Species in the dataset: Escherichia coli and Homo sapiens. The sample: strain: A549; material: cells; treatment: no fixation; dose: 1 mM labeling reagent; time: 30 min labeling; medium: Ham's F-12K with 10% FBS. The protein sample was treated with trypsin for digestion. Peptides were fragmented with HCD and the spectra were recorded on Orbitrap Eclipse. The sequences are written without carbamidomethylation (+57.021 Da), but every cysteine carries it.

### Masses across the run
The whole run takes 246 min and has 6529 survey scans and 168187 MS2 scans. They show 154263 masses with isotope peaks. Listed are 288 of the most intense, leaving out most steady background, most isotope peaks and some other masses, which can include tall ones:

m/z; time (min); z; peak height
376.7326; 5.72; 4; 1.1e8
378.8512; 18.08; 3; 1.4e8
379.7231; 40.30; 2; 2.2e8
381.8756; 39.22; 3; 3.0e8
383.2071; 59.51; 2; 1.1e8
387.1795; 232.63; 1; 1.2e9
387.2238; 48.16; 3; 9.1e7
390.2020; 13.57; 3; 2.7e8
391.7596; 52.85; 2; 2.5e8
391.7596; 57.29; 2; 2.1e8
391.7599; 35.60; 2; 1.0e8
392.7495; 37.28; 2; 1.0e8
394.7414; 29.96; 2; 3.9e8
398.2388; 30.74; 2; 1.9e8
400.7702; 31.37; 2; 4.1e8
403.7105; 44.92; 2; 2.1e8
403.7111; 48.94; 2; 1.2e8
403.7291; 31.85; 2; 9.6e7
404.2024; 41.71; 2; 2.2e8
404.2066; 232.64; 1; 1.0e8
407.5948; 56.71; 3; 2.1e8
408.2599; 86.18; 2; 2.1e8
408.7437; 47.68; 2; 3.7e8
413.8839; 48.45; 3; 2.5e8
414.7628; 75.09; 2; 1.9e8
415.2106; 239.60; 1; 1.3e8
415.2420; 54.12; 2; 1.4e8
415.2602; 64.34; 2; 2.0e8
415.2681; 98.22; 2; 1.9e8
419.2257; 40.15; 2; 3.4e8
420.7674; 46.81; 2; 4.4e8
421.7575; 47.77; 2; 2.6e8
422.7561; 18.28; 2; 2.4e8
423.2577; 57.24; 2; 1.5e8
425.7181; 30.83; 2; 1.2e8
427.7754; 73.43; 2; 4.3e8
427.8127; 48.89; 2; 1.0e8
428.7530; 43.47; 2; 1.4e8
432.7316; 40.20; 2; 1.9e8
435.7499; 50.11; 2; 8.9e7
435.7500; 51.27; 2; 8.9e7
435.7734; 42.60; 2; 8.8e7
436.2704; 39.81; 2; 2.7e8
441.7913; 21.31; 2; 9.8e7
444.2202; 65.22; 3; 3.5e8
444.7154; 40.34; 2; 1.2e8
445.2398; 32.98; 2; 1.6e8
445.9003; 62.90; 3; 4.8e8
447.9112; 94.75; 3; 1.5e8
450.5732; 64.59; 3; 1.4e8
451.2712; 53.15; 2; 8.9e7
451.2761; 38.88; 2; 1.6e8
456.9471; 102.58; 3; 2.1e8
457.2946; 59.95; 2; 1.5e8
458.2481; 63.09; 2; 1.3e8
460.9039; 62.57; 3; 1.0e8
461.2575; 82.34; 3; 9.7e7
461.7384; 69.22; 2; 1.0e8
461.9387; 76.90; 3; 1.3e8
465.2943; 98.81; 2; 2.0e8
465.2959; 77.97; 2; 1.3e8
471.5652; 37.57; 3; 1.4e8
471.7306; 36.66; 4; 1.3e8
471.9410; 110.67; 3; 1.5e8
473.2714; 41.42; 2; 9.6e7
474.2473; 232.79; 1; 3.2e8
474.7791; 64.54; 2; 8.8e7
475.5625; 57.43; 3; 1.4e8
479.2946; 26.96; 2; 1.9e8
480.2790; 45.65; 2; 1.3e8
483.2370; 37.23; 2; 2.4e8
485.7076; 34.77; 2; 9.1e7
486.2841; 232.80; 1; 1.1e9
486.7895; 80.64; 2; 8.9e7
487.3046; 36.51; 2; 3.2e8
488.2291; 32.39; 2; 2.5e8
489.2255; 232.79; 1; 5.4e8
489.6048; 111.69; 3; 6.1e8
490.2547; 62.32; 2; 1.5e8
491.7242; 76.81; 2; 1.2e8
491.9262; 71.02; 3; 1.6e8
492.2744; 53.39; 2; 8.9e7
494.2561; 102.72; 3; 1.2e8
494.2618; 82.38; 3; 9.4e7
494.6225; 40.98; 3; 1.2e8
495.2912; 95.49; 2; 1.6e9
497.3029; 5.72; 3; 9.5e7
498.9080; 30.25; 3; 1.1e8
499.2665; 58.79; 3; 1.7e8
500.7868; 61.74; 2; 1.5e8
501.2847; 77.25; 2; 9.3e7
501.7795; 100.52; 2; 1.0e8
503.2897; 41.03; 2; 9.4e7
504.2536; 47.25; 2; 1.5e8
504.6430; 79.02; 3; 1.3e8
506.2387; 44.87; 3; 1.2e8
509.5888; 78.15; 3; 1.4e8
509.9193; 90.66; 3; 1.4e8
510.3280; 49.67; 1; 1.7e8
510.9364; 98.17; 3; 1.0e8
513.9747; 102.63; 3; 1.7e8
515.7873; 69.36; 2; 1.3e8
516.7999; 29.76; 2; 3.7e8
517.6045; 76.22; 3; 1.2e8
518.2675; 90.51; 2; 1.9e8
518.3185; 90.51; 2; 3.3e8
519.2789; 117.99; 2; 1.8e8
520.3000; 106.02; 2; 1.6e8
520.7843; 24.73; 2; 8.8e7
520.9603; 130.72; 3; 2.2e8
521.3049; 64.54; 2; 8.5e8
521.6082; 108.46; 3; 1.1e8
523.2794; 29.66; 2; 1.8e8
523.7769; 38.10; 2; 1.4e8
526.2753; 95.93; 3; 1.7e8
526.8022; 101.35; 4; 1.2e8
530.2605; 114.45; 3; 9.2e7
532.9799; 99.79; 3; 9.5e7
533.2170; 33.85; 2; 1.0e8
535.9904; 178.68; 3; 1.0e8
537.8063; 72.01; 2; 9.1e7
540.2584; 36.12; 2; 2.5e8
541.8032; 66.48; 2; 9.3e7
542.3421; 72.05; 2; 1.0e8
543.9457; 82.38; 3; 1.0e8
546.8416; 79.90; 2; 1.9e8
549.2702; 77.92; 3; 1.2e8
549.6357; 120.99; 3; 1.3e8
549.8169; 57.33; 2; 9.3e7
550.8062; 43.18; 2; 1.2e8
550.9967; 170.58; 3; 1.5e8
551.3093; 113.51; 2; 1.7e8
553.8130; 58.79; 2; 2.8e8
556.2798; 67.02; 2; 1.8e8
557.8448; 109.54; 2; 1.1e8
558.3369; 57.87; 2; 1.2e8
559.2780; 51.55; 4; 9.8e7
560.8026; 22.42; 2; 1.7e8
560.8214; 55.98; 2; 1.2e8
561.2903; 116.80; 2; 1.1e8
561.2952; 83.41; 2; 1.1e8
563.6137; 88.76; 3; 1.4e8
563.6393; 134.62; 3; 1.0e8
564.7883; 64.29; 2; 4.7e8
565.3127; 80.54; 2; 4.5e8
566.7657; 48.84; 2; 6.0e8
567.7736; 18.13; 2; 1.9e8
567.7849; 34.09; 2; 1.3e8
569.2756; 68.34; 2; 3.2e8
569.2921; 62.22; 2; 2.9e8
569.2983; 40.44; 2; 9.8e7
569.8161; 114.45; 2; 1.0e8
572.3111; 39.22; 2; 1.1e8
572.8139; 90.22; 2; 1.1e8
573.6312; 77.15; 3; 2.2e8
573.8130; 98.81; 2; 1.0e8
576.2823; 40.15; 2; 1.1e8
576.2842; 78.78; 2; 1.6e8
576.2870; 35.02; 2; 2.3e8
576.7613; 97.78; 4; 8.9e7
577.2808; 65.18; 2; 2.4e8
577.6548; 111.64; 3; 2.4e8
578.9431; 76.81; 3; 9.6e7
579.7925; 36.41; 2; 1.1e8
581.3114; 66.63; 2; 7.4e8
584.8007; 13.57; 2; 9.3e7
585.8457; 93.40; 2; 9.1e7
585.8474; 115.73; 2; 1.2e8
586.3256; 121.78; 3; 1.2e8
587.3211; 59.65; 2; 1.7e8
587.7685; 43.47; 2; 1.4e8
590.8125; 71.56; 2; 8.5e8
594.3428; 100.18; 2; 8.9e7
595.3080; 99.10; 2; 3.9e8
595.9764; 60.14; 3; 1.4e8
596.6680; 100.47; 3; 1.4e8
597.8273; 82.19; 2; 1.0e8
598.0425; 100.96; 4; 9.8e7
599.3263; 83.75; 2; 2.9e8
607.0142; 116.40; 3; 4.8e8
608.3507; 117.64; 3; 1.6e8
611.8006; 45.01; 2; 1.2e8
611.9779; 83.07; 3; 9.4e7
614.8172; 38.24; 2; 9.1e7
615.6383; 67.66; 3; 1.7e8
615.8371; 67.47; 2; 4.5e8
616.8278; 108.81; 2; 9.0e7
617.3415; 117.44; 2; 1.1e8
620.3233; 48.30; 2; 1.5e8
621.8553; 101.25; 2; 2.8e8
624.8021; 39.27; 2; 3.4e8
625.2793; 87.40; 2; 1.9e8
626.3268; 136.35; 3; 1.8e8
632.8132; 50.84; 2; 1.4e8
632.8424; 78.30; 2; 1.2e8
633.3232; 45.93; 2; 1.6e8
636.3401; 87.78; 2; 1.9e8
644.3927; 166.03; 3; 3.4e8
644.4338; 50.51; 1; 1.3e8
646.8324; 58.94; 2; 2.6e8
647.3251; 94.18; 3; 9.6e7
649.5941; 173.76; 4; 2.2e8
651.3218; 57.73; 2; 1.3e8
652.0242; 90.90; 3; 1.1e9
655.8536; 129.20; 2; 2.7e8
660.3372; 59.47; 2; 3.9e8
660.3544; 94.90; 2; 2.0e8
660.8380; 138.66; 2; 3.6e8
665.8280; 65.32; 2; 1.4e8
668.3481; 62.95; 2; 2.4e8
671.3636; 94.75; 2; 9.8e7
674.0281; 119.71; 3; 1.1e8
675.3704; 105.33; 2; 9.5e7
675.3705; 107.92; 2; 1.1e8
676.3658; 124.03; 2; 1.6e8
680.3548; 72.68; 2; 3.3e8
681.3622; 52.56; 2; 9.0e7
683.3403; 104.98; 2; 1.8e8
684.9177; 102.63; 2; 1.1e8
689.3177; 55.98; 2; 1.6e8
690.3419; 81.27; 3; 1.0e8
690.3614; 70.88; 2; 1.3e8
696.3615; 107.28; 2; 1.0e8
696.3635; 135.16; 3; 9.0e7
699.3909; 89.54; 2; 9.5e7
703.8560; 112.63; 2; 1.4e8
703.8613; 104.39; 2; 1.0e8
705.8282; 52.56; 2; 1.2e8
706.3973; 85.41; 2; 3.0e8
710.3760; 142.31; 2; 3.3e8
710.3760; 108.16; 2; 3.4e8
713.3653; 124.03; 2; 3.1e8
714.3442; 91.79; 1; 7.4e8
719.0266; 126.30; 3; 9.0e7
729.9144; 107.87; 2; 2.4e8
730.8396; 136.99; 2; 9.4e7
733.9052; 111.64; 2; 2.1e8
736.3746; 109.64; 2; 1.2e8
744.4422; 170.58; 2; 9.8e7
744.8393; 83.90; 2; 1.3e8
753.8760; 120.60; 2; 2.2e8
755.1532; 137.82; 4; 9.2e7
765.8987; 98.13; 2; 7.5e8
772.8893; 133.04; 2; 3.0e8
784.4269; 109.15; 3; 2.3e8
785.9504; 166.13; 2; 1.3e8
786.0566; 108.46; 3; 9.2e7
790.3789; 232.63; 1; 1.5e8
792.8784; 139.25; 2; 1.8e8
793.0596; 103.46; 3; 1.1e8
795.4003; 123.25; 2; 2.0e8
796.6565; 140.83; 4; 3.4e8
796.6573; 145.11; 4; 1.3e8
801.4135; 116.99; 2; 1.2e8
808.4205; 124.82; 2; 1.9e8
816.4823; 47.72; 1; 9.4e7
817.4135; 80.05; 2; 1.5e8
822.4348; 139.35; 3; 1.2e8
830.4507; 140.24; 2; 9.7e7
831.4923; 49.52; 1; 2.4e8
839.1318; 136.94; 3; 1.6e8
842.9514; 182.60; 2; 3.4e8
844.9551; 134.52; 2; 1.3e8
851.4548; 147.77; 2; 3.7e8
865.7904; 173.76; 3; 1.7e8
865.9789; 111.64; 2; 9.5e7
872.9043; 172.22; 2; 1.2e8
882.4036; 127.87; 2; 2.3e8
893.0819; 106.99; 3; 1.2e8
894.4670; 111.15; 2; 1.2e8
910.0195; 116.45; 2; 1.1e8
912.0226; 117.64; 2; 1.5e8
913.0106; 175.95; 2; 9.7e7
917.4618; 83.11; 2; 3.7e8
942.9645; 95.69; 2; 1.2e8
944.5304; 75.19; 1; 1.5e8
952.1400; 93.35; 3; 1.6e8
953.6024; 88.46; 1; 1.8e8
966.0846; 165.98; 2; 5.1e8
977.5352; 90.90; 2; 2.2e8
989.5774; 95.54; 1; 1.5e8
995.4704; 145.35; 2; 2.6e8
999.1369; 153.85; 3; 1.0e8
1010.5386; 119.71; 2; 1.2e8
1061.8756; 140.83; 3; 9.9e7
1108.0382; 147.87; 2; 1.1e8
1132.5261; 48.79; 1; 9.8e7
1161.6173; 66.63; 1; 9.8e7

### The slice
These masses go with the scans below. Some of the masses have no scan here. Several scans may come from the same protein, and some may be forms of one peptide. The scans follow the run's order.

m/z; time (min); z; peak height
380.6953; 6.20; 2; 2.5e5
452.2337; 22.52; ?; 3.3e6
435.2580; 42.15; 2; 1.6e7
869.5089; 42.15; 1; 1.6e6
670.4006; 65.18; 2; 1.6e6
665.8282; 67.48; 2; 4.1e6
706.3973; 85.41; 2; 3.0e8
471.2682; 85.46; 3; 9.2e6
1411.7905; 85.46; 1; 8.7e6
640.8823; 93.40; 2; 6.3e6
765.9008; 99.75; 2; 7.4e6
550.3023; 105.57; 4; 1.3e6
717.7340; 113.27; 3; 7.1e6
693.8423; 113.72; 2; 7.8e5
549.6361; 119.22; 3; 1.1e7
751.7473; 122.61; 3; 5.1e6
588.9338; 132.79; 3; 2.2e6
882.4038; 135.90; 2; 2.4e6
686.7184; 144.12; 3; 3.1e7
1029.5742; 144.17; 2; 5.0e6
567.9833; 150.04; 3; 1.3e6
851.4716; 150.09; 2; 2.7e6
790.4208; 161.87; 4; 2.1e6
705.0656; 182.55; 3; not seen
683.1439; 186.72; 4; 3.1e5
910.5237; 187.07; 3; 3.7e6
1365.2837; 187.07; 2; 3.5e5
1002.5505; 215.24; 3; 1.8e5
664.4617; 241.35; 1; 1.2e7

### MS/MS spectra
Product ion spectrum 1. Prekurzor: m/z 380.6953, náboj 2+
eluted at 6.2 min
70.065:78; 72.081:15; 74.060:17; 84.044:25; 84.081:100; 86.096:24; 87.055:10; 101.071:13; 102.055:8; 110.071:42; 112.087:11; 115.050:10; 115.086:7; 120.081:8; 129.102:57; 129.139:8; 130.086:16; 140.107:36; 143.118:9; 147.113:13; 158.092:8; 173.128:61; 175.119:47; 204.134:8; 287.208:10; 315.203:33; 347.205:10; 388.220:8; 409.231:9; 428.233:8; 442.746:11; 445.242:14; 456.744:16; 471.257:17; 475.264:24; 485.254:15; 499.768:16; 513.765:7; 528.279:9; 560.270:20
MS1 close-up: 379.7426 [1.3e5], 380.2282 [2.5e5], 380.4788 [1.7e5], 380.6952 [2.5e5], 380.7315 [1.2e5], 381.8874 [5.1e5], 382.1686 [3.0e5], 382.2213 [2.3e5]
Annotation:
m/z 147.113: y1
m/z 204.134: y2
m/z 388.220: y4
m/z 445.242: y5
m/z 560.270: y6
m/z 129.102: y1-H2O
m/z 130.086: y1-NH3
m/z 74.060: a1
m/z 173.128: a2
m/z 70.065: immonium P
m/z 72.081: immonium V
m/z 84.081: immonium K-NH3
Call: TVDGPSGK
Chance of being right: 99%
Close rivals: none found

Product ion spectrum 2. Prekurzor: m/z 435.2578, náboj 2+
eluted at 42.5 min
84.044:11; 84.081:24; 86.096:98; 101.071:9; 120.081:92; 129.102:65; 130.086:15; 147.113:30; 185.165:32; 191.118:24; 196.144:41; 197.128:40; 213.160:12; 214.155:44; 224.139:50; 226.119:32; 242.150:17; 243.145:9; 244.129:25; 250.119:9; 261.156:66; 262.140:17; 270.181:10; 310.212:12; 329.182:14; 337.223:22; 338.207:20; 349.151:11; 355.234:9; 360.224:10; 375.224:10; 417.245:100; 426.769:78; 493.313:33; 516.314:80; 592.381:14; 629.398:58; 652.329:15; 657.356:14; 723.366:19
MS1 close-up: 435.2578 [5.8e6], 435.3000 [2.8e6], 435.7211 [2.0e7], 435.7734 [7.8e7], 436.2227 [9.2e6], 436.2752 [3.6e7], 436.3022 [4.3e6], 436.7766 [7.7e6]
Annotation:
m/z 147.113: y1
m/z 657.356: y6
m/z 329.182: y6(2+)
m/z 213.160: b2
m/z 310.212: b3
m/z 129.102: y1-H2O
m/z 130.086: y1-NH3
m/z 185.165: a2
m/z 84.044: immonium E-H2O
m/z 84.081: immonium K-NH3
m/z 86.096: immonium L/I
Call: VIPELNGK
Chance of being right: 85%
Close rivals: none found
Apparently also in the isolation window: QLIVGVNK/2 at m/z 435.77, with b2 242.150, y2 261.156, b3 355.234, y3 360.224, y4 417.245, y5 516.314, y6 629.398

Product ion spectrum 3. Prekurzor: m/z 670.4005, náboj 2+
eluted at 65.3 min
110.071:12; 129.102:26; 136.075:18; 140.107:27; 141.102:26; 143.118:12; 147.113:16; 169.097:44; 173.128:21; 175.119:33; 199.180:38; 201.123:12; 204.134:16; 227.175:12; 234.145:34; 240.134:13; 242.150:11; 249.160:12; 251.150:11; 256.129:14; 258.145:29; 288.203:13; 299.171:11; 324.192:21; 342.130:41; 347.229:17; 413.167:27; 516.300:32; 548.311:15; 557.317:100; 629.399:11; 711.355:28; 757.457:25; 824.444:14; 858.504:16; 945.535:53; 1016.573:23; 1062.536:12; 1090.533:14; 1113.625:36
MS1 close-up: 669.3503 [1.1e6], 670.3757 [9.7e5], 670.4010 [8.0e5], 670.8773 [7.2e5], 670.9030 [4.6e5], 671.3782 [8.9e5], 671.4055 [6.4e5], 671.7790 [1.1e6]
Annotation:
m/z 147.113: y1
m/z 204.134: y2
m/z 629.399: y6
m/z 757.457: y8
m/z 858.504: y9
m/z 945.535: y10
m/z 1016.573: y11
m/z 1113.625: y12
m/z 557.317: y12(2+)
m/z 227.175: b2
m/z 129.102: y1-H2O
m/z 548.311: y12-H2O(2+)
m/z 199.180: a2
m/z 256.129: internal-PAS
Call: IIPASTGAAK[Propionyl]AVGK
Chance of being right: 90%
Close rivals: none found

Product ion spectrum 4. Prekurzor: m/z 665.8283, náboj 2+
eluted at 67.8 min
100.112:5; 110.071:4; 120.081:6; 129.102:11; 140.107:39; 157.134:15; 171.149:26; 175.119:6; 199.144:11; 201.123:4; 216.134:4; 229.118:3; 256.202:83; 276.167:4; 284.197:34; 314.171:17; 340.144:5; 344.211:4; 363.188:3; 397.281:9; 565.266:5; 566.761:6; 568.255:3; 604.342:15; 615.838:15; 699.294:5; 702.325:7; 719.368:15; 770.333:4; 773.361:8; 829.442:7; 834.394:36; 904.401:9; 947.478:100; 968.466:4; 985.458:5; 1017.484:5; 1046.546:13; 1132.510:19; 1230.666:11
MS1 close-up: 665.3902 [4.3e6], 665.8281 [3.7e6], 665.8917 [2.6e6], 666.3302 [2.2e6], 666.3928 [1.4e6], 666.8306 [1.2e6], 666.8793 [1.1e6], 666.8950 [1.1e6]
Annotation:
m/z 363.188: y3
m/z 565.266: y5
m/z 702.325: y6
m/z 773.361: y7
m/z 904.401: y8
m/z 1017.484: y9
m/z 1132.510: y10
m/z 566.761: y10(2+)
m/z 199.144: b2
m/z 314.171: b3
m/z 968.466: b9
m/z 171.149: a2
m/z 340.144: internal-MAH
m/z 110.071: immonium H
Call: VVDLMAHMASKE
Chance of being right: 99%
Close rivals: none found

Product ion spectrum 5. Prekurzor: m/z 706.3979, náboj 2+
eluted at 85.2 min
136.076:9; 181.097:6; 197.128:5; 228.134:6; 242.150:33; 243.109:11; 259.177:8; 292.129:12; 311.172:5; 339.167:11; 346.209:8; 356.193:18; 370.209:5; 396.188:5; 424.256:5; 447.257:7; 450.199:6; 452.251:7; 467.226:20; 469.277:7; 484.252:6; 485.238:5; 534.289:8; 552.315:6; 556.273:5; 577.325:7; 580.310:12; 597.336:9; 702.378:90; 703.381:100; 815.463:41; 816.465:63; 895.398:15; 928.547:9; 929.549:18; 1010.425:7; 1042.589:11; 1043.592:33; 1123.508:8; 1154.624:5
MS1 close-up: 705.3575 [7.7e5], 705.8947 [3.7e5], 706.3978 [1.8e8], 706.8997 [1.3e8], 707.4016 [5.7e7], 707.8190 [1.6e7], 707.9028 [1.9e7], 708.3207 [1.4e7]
Annotation:
m/z 346.209: y4
m/z 447.257: y5
m/z 534.289: y6
m/z 702.378: y8
m/z 815.463: y9
m/z 928.547: y10
m/z 1042.589: y11
m/z 242.150: b3
m/z 370.209: b4
m/z 484.252: b5
m/z 597.336: b6
m/z 467.226: b5-NH3
m/z 580.310: b6-NH3
m/z 228.134: internal-NI
m/z 243.109: internal-QN
m/z 356.193: internal-LQN
m/z 469.277: internal-LQNI
m/z 485.238: internal-PASTGA
Call: GALQNIIPASTGAAK
Chance of being right: 99%
Close rivals: none found

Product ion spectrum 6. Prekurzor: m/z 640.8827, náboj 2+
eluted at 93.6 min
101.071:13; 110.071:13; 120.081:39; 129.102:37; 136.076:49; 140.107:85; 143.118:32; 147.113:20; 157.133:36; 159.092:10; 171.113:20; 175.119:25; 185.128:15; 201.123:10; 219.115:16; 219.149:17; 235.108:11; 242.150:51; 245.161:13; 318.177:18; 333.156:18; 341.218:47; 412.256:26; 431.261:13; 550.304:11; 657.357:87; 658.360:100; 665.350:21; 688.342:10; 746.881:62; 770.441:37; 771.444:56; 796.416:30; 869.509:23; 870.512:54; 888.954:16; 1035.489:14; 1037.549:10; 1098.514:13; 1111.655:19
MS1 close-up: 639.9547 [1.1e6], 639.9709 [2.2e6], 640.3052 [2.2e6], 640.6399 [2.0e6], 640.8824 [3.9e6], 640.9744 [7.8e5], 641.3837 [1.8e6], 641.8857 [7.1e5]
Annotation:
m/z 147.113: y1
m/z 318.177: y3
m/z 431.261: y4
m/z 657.357: y6
m/z 770.441: y7
m/z 869.509: y8
m/z 171.113: b2
m/z 412.256: b4
m/z 129.102: y1-H2O
m/z 143.118: a2
m/z 341.218: internal-VGK[Propionyl]
Call: AVGK[Propionyl]VIPELNGK
Chance of being right: 80%
Close rivals: AVGK[Propionyl]VLPELNGK 10%
Leucine and isoleucine cannot be told apart here.

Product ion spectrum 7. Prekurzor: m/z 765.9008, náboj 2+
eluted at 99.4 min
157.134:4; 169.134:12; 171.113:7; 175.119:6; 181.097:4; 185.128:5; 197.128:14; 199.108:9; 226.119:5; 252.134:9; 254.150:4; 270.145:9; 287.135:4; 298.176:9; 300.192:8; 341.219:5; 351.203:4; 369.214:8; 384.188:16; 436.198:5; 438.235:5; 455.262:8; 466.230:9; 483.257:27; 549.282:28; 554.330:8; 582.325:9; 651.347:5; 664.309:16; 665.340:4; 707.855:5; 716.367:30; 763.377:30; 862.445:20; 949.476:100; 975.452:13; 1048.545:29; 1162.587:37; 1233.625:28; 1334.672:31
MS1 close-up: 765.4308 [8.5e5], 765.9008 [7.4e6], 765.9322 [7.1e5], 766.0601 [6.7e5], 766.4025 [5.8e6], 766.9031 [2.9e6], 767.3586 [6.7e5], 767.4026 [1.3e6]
Annotation:
m/z 175.119: y1
m/z 436.198: y3
m/z 549.282: y4
m/z 664.309: y5
m/z 763.377: y6
m/z 862.445: y7
m/z 949.476: y8
m/z 1048.545: y9
m/z 1162.587: y10
m/z 1233.625: y11
m/z 1334.672: y12
m/z 716.367: y13(2+)
m/z 197.128: b2
m/z 298.176: b3
m/z 369.214: b4
m/z 483.257: b5
m/z 582.325: b6
m/z 707.855: y13-NH3(2+)
m/z 351.203: b4-H2O
m/z 466.230: b5-NH3
m/z 651.347: b7-H2O
m/z 169.134: a2
m/z 341.219: a4
m/z 455.262: a5
m/z 554.330: a6
m/z 171.113: internal-PT-CO
m/z 181.097: internal-PT-H2O
m/z 199.108: internal-PT
m/z 252.134: internal-PTA-H2O
m/z 270.145: internal-PTA
m/z 287.135: internal-TAN
m/z 384.188: internal-PTAN
Call: VPTANVSVVDLTCR
Chance of being right: 99%
Close rivals: none found

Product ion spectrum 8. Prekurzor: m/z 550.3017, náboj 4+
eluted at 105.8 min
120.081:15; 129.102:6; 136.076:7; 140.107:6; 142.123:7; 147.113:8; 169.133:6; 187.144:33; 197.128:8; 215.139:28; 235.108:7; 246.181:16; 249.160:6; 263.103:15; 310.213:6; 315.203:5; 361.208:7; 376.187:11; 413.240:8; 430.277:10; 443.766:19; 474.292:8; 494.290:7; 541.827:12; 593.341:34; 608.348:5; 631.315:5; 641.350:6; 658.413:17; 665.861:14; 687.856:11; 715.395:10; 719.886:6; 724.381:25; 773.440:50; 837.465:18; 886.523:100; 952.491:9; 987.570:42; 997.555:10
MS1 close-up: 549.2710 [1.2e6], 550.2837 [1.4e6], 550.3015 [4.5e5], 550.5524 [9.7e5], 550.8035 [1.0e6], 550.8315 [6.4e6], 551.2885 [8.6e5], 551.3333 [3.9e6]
Annotation:
m/z 147.113: y1
m/z 315.203: y3
m/z 608.348: y10(2+)
m/z 665.861: y11(2+)
m/z 715.395: y12(2+)
m/z 197.128: b2
m/z 129.102: y1-H2O
m/z 169.133: a2
Call: VPTAN[Deamidated]VSVVDLTCRLEKPAK
Chance of being right: 80%
Close rivals: none found

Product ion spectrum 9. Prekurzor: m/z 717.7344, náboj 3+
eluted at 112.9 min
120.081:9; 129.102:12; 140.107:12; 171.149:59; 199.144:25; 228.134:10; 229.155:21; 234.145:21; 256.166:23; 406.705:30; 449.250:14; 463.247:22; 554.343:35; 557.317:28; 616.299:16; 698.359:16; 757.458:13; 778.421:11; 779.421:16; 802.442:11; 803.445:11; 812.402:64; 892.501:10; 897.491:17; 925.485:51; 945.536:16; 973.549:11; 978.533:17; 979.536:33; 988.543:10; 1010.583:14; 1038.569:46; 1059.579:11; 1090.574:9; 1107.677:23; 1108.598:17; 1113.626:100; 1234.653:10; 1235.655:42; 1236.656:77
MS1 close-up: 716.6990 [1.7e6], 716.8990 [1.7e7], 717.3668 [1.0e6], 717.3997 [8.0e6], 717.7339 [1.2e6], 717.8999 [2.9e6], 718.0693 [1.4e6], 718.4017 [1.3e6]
Annotation:
m/z 757.458: y8
m/z 945.536: y10
m/z 1113.626: y12
m/z 557.317: y12(2+)
m/z 698.359: b7
m/z 812.402: b8
m/z 406.705: b8(2+)
m/z 925.485: b9
m/z 463.247: b9(2+)
m/z 1038.569: b10
m/z 129.102: y1-H2O
m/z 897.491: a9
m/z 228.134: internal-AVG
Call: DGRGALQNIIPASTGAAK[Propionyl]AVGK
Chance of being right: 30%
Close rivals: none found

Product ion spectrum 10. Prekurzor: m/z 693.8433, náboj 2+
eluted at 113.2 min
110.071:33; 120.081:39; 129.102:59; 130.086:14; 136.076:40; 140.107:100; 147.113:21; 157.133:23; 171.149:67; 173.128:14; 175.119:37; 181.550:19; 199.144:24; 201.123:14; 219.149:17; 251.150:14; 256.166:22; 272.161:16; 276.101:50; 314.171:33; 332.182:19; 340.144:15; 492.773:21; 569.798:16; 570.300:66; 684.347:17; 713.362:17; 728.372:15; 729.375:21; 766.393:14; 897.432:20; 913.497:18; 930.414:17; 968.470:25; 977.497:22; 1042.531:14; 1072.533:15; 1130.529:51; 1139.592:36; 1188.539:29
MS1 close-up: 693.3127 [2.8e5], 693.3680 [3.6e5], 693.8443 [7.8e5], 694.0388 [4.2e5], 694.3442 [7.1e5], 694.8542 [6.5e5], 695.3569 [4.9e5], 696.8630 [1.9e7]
Relative to scan 4, the neutral mass is about 56.03 Da heavier. Recurring here: scan 4's b2, b3 and b9. Moved by the same mass: that scan's y10 to 1188.539.
Annotation:
m/z 332.182: y2
m/z 1188.539: y10
m/z 199.144: b2
m/z 314.171: b3
m/z 766.393: b7
m/z 897.432: b8
m/z 968.470: b9
m/z 171.149: a2
m/z 340.144: internal-MAH
m/z 110.071: immonium H
Call: VVDLMAHMASK[Propionyl]E
Chance of being right: 90%
Close rivals: none found

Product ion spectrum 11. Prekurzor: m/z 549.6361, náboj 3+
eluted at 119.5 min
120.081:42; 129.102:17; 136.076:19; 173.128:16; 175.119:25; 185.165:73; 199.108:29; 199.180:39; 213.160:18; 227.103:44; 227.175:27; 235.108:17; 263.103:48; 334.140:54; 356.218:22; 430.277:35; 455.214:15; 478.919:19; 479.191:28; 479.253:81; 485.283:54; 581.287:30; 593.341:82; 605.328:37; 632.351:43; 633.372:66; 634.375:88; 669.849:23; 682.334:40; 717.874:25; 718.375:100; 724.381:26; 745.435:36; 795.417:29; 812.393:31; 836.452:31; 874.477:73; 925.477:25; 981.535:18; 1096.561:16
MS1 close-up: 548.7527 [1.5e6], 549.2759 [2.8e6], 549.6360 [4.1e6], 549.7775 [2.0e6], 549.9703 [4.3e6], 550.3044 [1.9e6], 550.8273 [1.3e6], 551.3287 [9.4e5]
Annotation:
m/z 175.119: y1
m/z 581.287: y5
m/z 682.334: y6
m/z 795.417: y7
m/z 717.874: y13(2+)
m/z 478.919: y13(3+)
m/z 213.160: b2
m/z 724.381: b7
m/z 185.165: a2
m/z 120.081: immonium F
Call: VIPELN[Deamidated]GKLTGMAFR
Chance of being right: 65%
Close rivals: VLPELN[Deamidated]GKLTGMAFR 5%
Leucine and isoleucine cannot be told apart here.

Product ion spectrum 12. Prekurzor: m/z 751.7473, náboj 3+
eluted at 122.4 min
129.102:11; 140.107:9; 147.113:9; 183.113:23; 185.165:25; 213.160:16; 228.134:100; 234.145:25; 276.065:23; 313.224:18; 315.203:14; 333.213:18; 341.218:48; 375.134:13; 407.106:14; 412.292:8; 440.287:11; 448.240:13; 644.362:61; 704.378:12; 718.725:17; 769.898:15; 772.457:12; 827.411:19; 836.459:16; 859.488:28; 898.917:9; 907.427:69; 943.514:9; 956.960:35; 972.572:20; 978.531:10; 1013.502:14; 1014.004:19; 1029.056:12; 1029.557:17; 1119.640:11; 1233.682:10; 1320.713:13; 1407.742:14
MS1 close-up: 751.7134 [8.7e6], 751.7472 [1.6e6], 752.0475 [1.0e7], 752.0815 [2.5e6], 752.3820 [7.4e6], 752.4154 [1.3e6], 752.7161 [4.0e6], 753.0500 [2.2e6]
Annotation:
m/z 147.113: y1
m/z 315.203: y3
m/z 836.459: y14(2+)
m/z 978.531: y17(2+)
m/z 1029.056: y18(2+)
m/z 718.725: y19(3+)
m/z 129.102: y1-H2O
m/z 1029.557: y18(2+)+i
Call: VPTANVSVVDLTCRLEK[Propionyl]PAK
Chance of being right: 25%
Close rivals: none found

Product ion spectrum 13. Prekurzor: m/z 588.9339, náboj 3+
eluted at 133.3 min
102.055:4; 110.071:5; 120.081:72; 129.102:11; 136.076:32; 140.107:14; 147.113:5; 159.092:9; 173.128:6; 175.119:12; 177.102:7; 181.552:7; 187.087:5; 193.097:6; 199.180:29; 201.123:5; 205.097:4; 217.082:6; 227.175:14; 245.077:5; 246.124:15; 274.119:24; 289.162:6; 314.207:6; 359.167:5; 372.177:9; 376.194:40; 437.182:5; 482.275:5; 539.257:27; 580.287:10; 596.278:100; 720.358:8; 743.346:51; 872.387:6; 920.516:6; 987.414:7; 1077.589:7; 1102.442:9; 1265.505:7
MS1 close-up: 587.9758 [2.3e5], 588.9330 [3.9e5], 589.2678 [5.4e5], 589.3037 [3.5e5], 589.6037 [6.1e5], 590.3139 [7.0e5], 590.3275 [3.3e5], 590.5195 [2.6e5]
Annotation:
m/z 175.119: y1
m/z 289.162: y2
m/z 376.194: y3
m/z 539.257: y4
m/z 596.278: y5
m/z 743.346: y6
m/z 372.177: y6(2+)
m/z 872.387: y7
m/z 987.414: y8
m/z 1102.442: y9
m/z 1265.505: y10
m/z 227.175: b2
m/z 314.207: b3
m/z 359.167: y3-NH3
m/z 482.275: b4-H2O
m/z 199.180: a2
m/z 173.128: internal-IS-CO
m/z 177.102: internal-FG-CO
m/z 201.123: internal-IS
m/z 205.097: internal-FG
m/z 217.082: internal-N[Deamidated]E-CO
m/z 245.077: internal-N[Deamidated]E
m/z 246.124: internal-SW-CO
m/z 274.119: internal-SW
m/z 437.182: internal-SWY
m/z 102.055: immonium E
m/z 120.081: immonium F
m/z 136.076: immonium Y
m/z 159.092: immonium W
Call: LISWYDN[Deamidated]EFGYSNR
Chance of being right: 99%
Close rivals: none found

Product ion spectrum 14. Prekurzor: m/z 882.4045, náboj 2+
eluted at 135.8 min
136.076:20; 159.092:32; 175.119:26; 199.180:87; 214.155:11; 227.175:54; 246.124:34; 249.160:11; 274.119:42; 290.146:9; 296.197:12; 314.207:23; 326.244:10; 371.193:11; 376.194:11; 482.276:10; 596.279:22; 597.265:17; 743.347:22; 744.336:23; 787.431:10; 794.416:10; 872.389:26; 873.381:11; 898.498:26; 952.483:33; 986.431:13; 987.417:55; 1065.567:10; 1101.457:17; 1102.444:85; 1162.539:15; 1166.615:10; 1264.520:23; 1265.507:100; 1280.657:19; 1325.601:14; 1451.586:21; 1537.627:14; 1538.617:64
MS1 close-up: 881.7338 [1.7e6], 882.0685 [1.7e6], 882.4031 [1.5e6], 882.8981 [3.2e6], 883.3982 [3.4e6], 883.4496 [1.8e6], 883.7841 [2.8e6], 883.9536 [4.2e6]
Compared with scan 13, this peptide measures about 0.99 Da lighter. The peaks in common include that scan's b2, b3, y1, y3, y5, y6 and y7. Shifted by that mass: scan 13's y8 to 986.431, y9 to 1101.457, y10 to 1264.520.
Annotation:
m/z 175.119: y1
m/z 376.194: y3
m/z 596.279: y5
m/z 743.347: y6
m/z 872.389: y7
m/z 986.431: y8
m/z 1101.457: y9
m/z 1264.520: y10
m/z 1537.627: y12
m/z 227.175: b2
m/z 314.207: b3
m/z 296.197: b3-H2O
m/z 482.276: b4-H2O
m/z 199.180: a2
m/z 136.076: immonium Y
m/z 159.092: immonium W
Call: LISWYDNEFGYSNR
Chance of being right: 99%
Close rivals: none found
Apparently also in the isolation window: QIEINTISASFGGLASR/2 at m/z 882.47, with b3 371.193, y8 794.416, y10 952.483, y11 1065.567, y12 1166.615, y13 1280.657

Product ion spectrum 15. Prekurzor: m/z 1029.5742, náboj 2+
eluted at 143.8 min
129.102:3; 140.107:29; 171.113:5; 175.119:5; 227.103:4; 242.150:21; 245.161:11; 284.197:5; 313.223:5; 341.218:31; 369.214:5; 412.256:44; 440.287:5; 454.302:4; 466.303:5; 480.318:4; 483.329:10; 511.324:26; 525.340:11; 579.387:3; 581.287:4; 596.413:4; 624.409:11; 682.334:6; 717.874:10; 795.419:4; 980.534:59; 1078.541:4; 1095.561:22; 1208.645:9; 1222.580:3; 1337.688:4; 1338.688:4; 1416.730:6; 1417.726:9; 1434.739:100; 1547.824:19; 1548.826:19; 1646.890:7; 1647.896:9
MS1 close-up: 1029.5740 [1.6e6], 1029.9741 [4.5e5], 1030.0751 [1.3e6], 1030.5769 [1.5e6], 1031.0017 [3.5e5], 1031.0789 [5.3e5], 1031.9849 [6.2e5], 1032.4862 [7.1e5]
Annotation:
m/z 175.119: y1
m/z 581.287: y5
m/z 682.334: y6
m/z 795.419: y7
m/z 980.534: y9
m/z 1095.561: y10
m/z 1208.645: y11
m/z 1337.688: y12
m/z 1434.739: y13
m/z 717.874: y13(2+)
m/z 1547.824: y14
m/z 1646.890: y15
m/z 171.113: b2
m/z 412.256: b4
m/z 511.324: b5
m/z 624.409: b6
m/z 1078.541: y10-NH3
m/z 1416.730: y13-H2O
m/z 1417.726: y13-NH3
m/z 483.329: a5
m/z 596.413: a6
m/z 227.103: internal-PE
m/z 242.150: internal-GK[Propionyl]
m/z 284.197: internal-K[Propionyl]V
m/z 341.218: internal-VGK[Propionyl]
m/z 440.287: internal-VGK[Propionyl]V
m/z 454.302: internal-GK[Propionyl]VI
m/z 1338.688: y12+i
m/z 1548.826: y14+i
m/z 1647.896: y15+i
Call: AVGK[Propionyl]VIPELN[Deamidated]GKLTGMAFR
Chance of being right: 90%
Close rivals: none found

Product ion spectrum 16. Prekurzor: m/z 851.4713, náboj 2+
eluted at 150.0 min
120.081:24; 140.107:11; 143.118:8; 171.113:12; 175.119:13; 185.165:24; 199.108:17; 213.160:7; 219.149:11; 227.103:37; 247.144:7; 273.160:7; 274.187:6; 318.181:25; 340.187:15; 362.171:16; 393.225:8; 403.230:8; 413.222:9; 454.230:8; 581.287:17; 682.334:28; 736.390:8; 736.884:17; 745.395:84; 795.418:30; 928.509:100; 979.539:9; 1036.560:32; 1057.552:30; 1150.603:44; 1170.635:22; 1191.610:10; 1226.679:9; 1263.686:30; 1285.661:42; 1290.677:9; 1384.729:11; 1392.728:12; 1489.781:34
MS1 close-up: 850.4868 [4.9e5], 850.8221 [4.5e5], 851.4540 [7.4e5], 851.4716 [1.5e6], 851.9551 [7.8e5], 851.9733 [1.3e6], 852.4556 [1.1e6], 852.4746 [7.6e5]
Relative to scan 15, the neutral mass is about 356.21 Da lighter. The peaks in common include that scan's y1, y5, y6 and y7.
Annotation:
m/z 175.119: y1
m/z 393.225: y3
m/z 581.287: y5
m/z 682.334: y6
m/z 795.418: y7
m/z 979.539: y8
m/z 1036.560: y9
m/z 1150.603: y10
m/z 1263.686: y11
m/z 1392.728: y12
m/z 1489.781: y13
m/z 745.395: y13(2+)
m/z 213.160: b2
m/z 736.390: y13-H2O(2+)
m/z 736.884: y13-NH3(2+)
m/z 185.165: a2
m/z 199.108: internal-PE-CO
m/z 227.103: internal-PE
m/z 340.187: internal-IPE
m/z 454.230: internal-PELN
m/z 120.081: immonium F
Call: VIPELNGK[Propionyl]LTGMAFR
Chance of being right: 80%
Close rivals: VLPELNGK[Propionyl]LTGMAFR 10%
Leucine and isoleucine cannot be told apart here.

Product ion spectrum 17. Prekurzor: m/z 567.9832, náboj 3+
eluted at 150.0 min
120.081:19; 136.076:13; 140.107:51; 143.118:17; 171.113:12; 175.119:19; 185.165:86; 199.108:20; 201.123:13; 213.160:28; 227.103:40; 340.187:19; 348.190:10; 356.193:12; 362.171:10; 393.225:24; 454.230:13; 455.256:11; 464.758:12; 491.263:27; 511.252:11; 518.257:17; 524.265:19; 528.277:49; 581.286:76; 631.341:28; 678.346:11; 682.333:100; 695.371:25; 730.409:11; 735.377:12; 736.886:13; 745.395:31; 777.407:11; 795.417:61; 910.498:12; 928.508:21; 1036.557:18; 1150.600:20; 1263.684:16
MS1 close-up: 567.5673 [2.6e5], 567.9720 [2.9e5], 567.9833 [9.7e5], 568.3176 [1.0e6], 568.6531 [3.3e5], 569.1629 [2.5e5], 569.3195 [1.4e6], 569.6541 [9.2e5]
Relative to scan 15, the neutral mass is about 356.21 Da lighter. Shared peaks include that scan's y1, y5, y6 and y7.
Annotation:
m/z 175.119: y1
m/z 393.225: y3
m/z 524.265: y4
m/z 581.286: y5
m/z 682.333: y6
m/z 795.417: y7
m/z 1036.557: y9
m/z 1150.600: y10
m/z 1263.684: y11
m/z 745.395: y13(2+)
m/z 213.160: b2
m/z 777.407: y7-H2O
m/z 736.886: y13-NH3(2+)
m/z 185.165: a2
m/z 199.108: internal-PE-CO
m/z 227.103: internal-PE
m/z 340.187: internal-IPE
m/z 356.193: internal-NGK[Propionyl]
m/z 454.230: internal-PELN
m/z 511.252: internal-PELNG
m/z 695.371: internal-PELNGK[Propionyl]
m/z 120.081: immonium F
Call: VIPELNGK[Propionyl]LTGMAFR
Chance of being right: 80%
Close rivals: VLPELNGK[Propionyl]LTGMAFR 10%
Leucine and isoleucine cannot be told apart here.

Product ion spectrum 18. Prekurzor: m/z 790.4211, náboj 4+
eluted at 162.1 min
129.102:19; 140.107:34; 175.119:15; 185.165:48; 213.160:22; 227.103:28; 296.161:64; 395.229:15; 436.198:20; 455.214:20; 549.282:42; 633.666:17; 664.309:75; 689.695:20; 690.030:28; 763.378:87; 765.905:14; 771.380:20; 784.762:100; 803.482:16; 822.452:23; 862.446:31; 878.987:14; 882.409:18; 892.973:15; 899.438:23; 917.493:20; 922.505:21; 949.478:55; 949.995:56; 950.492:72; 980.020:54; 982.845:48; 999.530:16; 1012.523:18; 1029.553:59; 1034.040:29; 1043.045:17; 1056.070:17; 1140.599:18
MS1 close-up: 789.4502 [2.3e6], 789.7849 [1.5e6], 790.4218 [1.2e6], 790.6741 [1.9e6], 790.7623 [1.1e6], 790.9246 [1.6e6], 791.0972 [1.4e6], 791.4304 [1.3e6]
Against scan 7, this peptide measures about 1627.87 Da heavier. Recurring here: that scan's y1, y3, y4, y5, y6, y7 and y8.
Annotation:
m/z 175.119: y1
m/z 436.198: y3
m/z 549.282: y4
m/z 664.309: y5
m/z 763.378: y6
m/z 862.446: y7
m/z 949.478: y8
m/z 765.905: y14(2+)
m/z 917.493: y16(2+)
m/z 950.492: y26(3+)
m/z 982.845: y27(3+)
m/z 213.160: b2
m/z 1056.070: b20(2+)
m/z 1140.599: b22-NH3(2+)
m/z 185.165: a2
m/z 227.103: internal-PE
m/z 455.214: internal-PELN[Deamidated]
Call: VIPELN[Deamidated]GKLTGMAFRVPTANVSVVDLTCR
Chance of being right: 70%
Close rivals: none found

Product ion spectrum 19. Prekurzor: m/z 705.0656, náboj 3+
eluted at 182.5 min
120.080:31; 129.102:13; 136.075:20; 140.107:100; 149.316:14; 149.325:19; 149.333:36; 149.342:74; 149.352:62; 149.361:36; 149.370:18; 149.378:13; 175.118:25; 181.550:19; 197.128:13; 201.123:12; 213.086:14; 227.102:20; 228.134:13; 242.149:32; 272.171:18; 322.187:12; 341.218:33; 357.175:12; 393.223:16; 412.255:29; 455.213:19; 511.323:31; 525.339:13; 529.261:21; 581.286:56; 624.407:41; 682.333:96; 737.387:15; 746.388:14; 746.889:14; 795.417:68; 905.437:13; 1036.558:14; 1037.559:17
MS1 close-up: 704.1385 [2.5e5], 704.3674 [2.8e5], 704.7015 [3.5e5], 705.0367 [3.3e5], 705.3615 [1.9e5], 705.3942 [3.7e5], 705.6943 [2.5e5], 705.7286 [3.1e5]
Relative to scan 15, this peptide measures about 55.04 Da heavier. The peaks in common include scan 15's b4, b5, b6, y1, y5, y6 and y7.
Annotation:
m/z 175.118: y1
m/z 322.187: y2
m/z 393.223: y3
m/z 581.286: y5
m/z 682.333: y6
m/z 795.417: y7
m/z 1036.558: y9
m/z 228.134: b3
m/z 412.255: b4
m/z 511.323: b5
m/z 624.407: b6
m/z 341.218: internal-VGK[Propionyl]
m/z 357.175: internal-ELN
m/z 120.080: immonium F
m/z 1037.559: y9+i
Call: AVGK[Propionyl]VIPELNGK[Propionyl]LTGMAFR
Chance of being right: 80%
Close rivals: AVGK[Propionyl]VLPELNGK[Propionyl]LTGMAFR 10%
Leucine and isoleucine cannot be told apart here.

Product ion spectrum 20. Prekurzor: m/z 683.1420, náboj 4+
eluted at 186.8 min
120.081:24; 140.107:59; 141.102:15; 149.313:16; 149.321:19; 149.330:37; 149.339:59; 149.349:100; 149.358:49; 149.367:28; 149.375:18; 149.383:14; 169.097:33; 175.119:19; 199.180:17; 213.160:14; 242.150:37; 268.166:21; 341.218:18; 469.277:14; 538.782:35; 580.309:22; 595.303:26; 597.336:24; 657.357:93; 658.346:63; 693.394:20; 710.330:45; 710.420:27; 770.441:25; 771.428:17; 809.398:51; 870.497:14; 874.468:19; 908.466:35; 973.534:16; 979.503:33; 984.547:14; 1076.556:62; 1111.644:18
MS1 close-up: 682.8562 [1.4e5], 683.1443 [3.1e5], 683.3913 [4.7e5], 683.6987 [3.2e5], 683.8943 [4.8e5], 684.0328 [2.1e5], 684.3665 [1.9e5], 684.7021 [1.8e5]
Annotation:
m/z 657.357: y6
m/z 770.441: y7
m/z 242.150: b3
m/z 597.336: b6
m/z 710.420: b7
m/z 580.309: b6-NH3
m/z 693.394: b7-NH3
Call: GALQNIIPASTGAAK[Propionyl]AVGK[Propionyl]VIPELNGK
Chance of being right: 30%
Close rivals: none found

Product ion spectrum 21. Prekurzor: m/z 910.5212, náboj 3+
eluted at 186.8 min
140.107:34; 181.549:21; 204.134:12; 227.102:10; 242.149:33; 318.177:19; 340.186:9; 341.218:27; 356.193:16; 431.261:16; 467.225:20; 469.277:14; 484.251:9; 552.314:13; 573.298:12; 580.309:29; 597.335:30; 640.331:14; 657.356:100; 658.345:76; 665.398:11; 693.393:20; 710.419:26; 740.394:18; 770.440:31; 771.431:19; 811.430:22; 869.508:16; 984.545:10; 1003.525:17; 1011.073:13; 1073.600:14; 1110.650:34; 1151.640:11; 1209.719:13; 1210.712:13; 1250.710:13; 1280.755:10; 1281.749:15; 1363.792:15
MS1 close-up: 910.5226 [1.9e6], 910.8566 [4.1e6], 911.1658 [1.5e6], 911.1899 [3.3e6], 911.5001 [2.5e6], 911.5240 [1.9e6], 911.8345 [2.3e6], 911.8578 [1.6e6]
Compared with scan 5, this peptide measures about 1317.76 Da heavier. Recurring here: scan 5's b3, b5 and b6.
Annotation:
m/z 204.134: y2
m/z 318.177: y3
m/z 431.261: y4
m/z 657.356: y6
m/z 770.440: y7
m/z 869.508: y8
m/z 1110.650: y10
m/z 1209.719: y11
m/z 1280.755: y12
m/z 242.149: b3
m/z 484.251: b5
m/z 597.335: b6
m/z 710.419: b7
m/z 640.331: y6-NH3
m/z 467.225: b5-NH3
m/z 580.309: b6-NH3
m/z 693.393: b7-NH3
m/z 227.102: internal-PE
m/z 340.186: internal-IPE
m/z 341.218: internal-NII
m/z 356.193: internal-LQN
m/z 469.277: internal-LQNI
m/z 1210.712: y11+i
m/z 1281.749: y12+i
Call: GALQNIIPASTGAAK[Propionyl]AVGK[Propionyl]VIPELNGK
Chance of being right: 90%
Close rivals: none found

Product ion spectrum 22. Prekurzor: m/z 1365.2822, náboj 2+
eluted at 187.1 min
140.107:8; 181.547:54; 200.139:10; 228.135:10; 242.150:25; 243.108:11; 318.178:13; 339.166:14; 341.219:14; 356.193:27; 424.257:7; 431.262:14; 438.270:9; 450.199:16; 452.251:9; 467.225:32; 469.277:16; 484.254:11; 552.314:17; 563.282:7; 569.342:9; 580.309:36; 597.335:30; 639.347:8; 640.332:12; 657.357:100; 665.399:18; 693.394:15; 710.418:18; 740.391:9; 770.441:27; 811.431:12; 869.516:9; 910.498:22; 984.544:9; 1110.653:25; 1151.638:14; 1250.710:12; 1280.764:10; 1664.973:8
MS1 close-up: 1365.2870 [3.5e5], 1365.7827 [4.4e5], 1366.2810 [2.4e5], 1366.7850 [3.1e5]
Annotation:
m/z 318.178: y3
m/z 431.262: y4
m/z 657.357: y6
m/z 770.441: y7
m/z 869.516: y8
m/z 1110.653: y10
m/z 1280.764: y12
m/z 242.150: b3
m/z 484.254: b5
m/z 597.335: b6
m/z 710.418: b7
m/z 639.347: y6-H2O
m/z 640.332: y6-NH3
m/z 467.225: b5-NH3
m/z 580.309: b6-NH3
m/z 693.394: b7-NH3
m/z 569.342: a6
m/z 200.139: internal-NI-CO
m/z 228.135: internal-NI
m/z 243.108: internal-QN
m/z 341.219: internal-NII
m/z 356.193: internal-LQN
m/z 438.270: internal-NIIP
m/z 469.277: internal-LQNI
Call: GALQNIIPASTGAAK[Propionyl]AVGK[Propionyl]VIPELNGK
Chance of being right: 40%
Close rivals: none found

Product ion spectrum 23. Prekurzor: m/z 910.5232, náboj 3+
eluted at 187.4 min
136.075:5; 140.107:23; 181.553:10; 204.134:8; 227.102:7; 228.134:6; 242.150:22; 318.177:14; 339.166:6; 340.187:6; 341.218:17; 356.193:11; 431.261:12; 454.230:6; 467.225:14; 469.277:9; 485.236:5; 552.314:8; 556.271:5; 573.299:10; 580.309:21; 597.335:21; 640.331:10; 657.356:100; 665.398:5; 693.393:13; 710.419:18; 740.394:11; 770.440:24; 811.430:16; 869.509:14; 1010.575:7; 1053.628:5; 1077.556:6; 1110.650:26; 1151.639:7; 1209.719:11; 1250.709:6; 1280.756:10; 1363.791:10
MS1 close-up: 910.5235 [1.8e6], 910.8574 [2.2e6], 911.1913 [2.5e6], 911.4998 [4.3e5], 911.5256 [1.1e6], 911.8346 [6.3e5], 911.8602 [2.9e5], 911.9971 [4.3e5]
The same precursor as scan 21. Recurring here: scan 21's y3, y4, y6, y7, y8, y10, y11 and y12.
Annotation:
m/z 204.134: y2
m/z 318.177: y3
m/z 431.261: y4
m/z 657.356: y6
m/z 770.440: y7
m/z 869.509: y8
m/z 1053.628: y9
m/z 1110.650: y10
m/z 1209.719: y11
m/z 1280.756: y12
m/z 1010.575: y20(2+)
m/z 242.150: b3
m/z 597.335: b6
m/z 710.419: b7
m/z 640.331: y6-NH3
m/z 467.225: b5-NH3
m/z 580.309: b6-NH3
m/z 693.393: b7-NH3
m/z 227.102: internal-PE
m/z 228.134: internal-NI
m/z 340.187: internal-IPE
m/z 341.218: internal-NII
m/z 356.193: internal-LQN
m/z 454.230: internal-PELN
m/z 469.277: internal-LQNI
m/z 485.236: internal-PASTGA
Call: GALQNIIPASTGAAK[Propionyl]AVGK[Propionyl]VIPELNGK
Chance of being right: 85%
Close rivals: none found

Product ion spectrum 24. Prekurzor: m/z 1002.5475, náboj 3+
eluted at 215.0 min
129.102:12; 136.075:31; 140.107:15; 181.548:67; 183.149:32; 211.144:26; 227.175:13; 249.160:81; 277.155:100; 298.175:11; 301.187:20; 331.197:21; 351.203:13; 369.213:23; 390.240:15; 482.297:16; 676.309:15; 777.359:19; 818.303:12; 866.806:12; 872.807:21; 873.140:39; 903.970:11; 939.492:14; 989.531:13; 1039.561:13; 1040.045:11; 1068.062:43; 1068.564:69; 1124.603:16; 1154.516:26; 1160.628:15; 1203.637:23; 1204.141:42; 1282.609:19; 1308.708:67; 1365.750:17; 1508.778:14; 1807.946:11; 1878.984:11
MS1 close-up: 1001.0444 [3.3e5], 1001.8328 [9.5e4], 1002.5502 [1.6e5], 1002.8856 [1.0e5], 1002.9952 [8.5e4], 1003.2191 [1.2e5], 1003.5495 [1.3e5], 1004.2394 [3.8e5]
Annotation:
m/z 331.197: y3
m/z 676.309: y7
m/z 777.359: y8
m/z 1154.516: y11
m/z 1282.609: y12
m/z 1508.778: y14
m/z 903.970: y18(2+)
m/z 939.492: y19(2+)
m/z 1068.062: y22(2+)
m/z 1124.603: y23(2+)
m/z 1203.637: y25(2+)
m/z 1308.708: y27(2+)
m/z 872.807: y27(3+)
m/z 277.155: b2
m/z 390.240: b3
m/z 129.102: y1-H2O
m/z 249.160: a2
m/z 183.149: internal-LP-CO
m/z 211.144: internal-LP
m/z 227.175: internal-LL
m/z 298.175: internal-PLS
m/z 369.213: internal-PLSA
m/z 482.297: internal-PLSAL
m/z 136.075: immonium Y
m/z 873.140: y27(3+)+i
m/z 1068.564: y22(2+)+i
m/z 1204.141: y25(2+)+i
Call: YLLPLSALGTVAGAAVLLKDYVTGGACPSK
Chance of being right: 90%
Close rivals: none found

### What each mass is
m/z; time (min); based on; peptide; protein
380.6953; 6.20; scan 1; TVDGPSGK; GAPDH
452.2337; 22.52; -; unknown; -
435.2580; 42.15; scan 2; VIPELNGK; GAPDH (or a close relative)
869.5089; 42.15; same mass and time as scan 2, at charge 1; VIPELNGK; GAPDH (or a close relative)
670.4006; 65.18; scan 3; IIPASTGAAK[Propionyl]AVGK; GAPDH
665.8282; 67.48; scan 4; VVDLMAHMASKE; GAPDH
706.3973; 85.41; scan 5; GALQNIIPASTGAAK; GAPDH
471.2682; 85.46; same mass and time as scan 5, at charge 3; GALQNIIPASTGAAK; GAPDH
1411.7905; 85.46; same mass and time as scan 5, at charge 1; GALQNIIPASTGAAK; GAPDH
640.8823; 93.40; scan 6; AVGK[Propionyl]VIPELNGK (I or L uncertain); GAPDH (or a close relative)
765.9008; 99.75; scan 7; VPTANVSVVDLTCR; GAPDH
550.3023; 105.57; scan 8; VPTAN[Deamidated]VSVVDLTCRLEKPAK (uncertain); GAPDH, if the peptide is right
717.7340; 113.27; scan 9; DGRGALQNIIPASTGAAK[Propionyl]AVGK (only a guess); GAPDH, if the peptide is right
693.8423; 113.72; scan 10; VVDLMAHMASK[Propionyl]E; GAPDH
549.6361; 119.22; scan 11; VIPELN[Deamidated]GKLTGMAFR (uncertain); GAPDH (or a close relative), if the peptide is right
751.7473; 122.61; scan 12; VPTANVSVVDLTCRLEK[Propionyl]PAK (only a guess); GAPDH, if the peptide is right
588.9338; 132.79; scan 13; LISWYDN[Deamidated]EFGYSNR; GAPDH
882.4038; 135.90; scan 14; LISWYDNEFGYSNR; GAPDH
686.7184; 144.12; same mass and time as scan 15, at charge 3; AVGK[Propionyl]VIPELN[Deamidated]GKLTGMAFR; GAPDH (or a close relative)
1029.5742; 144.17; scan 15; AVGK[Propionyl]VIPELN[Deamidated]GKLTGMAFR; GAPDH (or a close relative)
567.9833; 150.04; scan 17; VIPELNGK[Propionyl]LTGMAFR (I or L uncertain); GAPDH (or a close relative)
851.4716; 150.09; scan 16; VIPELNGK[Propionyl]LTGMAFR (I or L uncertain); GAPDH (or a close relative)
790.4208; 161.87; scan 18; VIPELN[Deamidated]GKLTGMAFRVPTANVSVVDLTCR (uncertain); GAPDH, if the peptide is right
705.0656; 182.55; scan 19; AVGK[Propionyl]VIPELNGK[Propionyl]LTGMAFR (I or L uncertain); GAPDH (or a close relative)
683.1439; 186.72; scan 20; GALQNIIPASTGAAK[Propionyl]AVGK[Propionyl]VIPELNGK (only a guess); GAPDH, if the peptide is right
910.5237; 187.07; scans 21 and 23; GALQNIIPASTGAAK[Propionyl]AVGK[Propionyl]VIPELNGK; GAPDH
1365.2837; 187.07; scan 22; GALQNIIPASTGAAK[Propionyl]AVGK[Propionyl]VIPELNGK (only a guess); GAPDH, if the peptide is right
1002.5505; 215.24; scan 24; YLLPLSALGTVAGAAVLLKDYVTGGACPSK; RDH13
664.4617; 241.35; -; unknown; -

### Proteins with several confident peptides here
- Scans 1, 2, 3, 4, 5, 6, 7, 10, 13, 14, 15, 16, 17, 19, 21 and 23: 11 peptides of Glyceraldehyde-3-phosphate dehydrogenase (GAPDH, P04406). These scans cover residues 187-194, 201-248 and 310-335 of its 335 residues. 4 of the peptides could also come from a close relative. Scans 8, 9, 11, 12, 18, 20 and 22 may belong here too.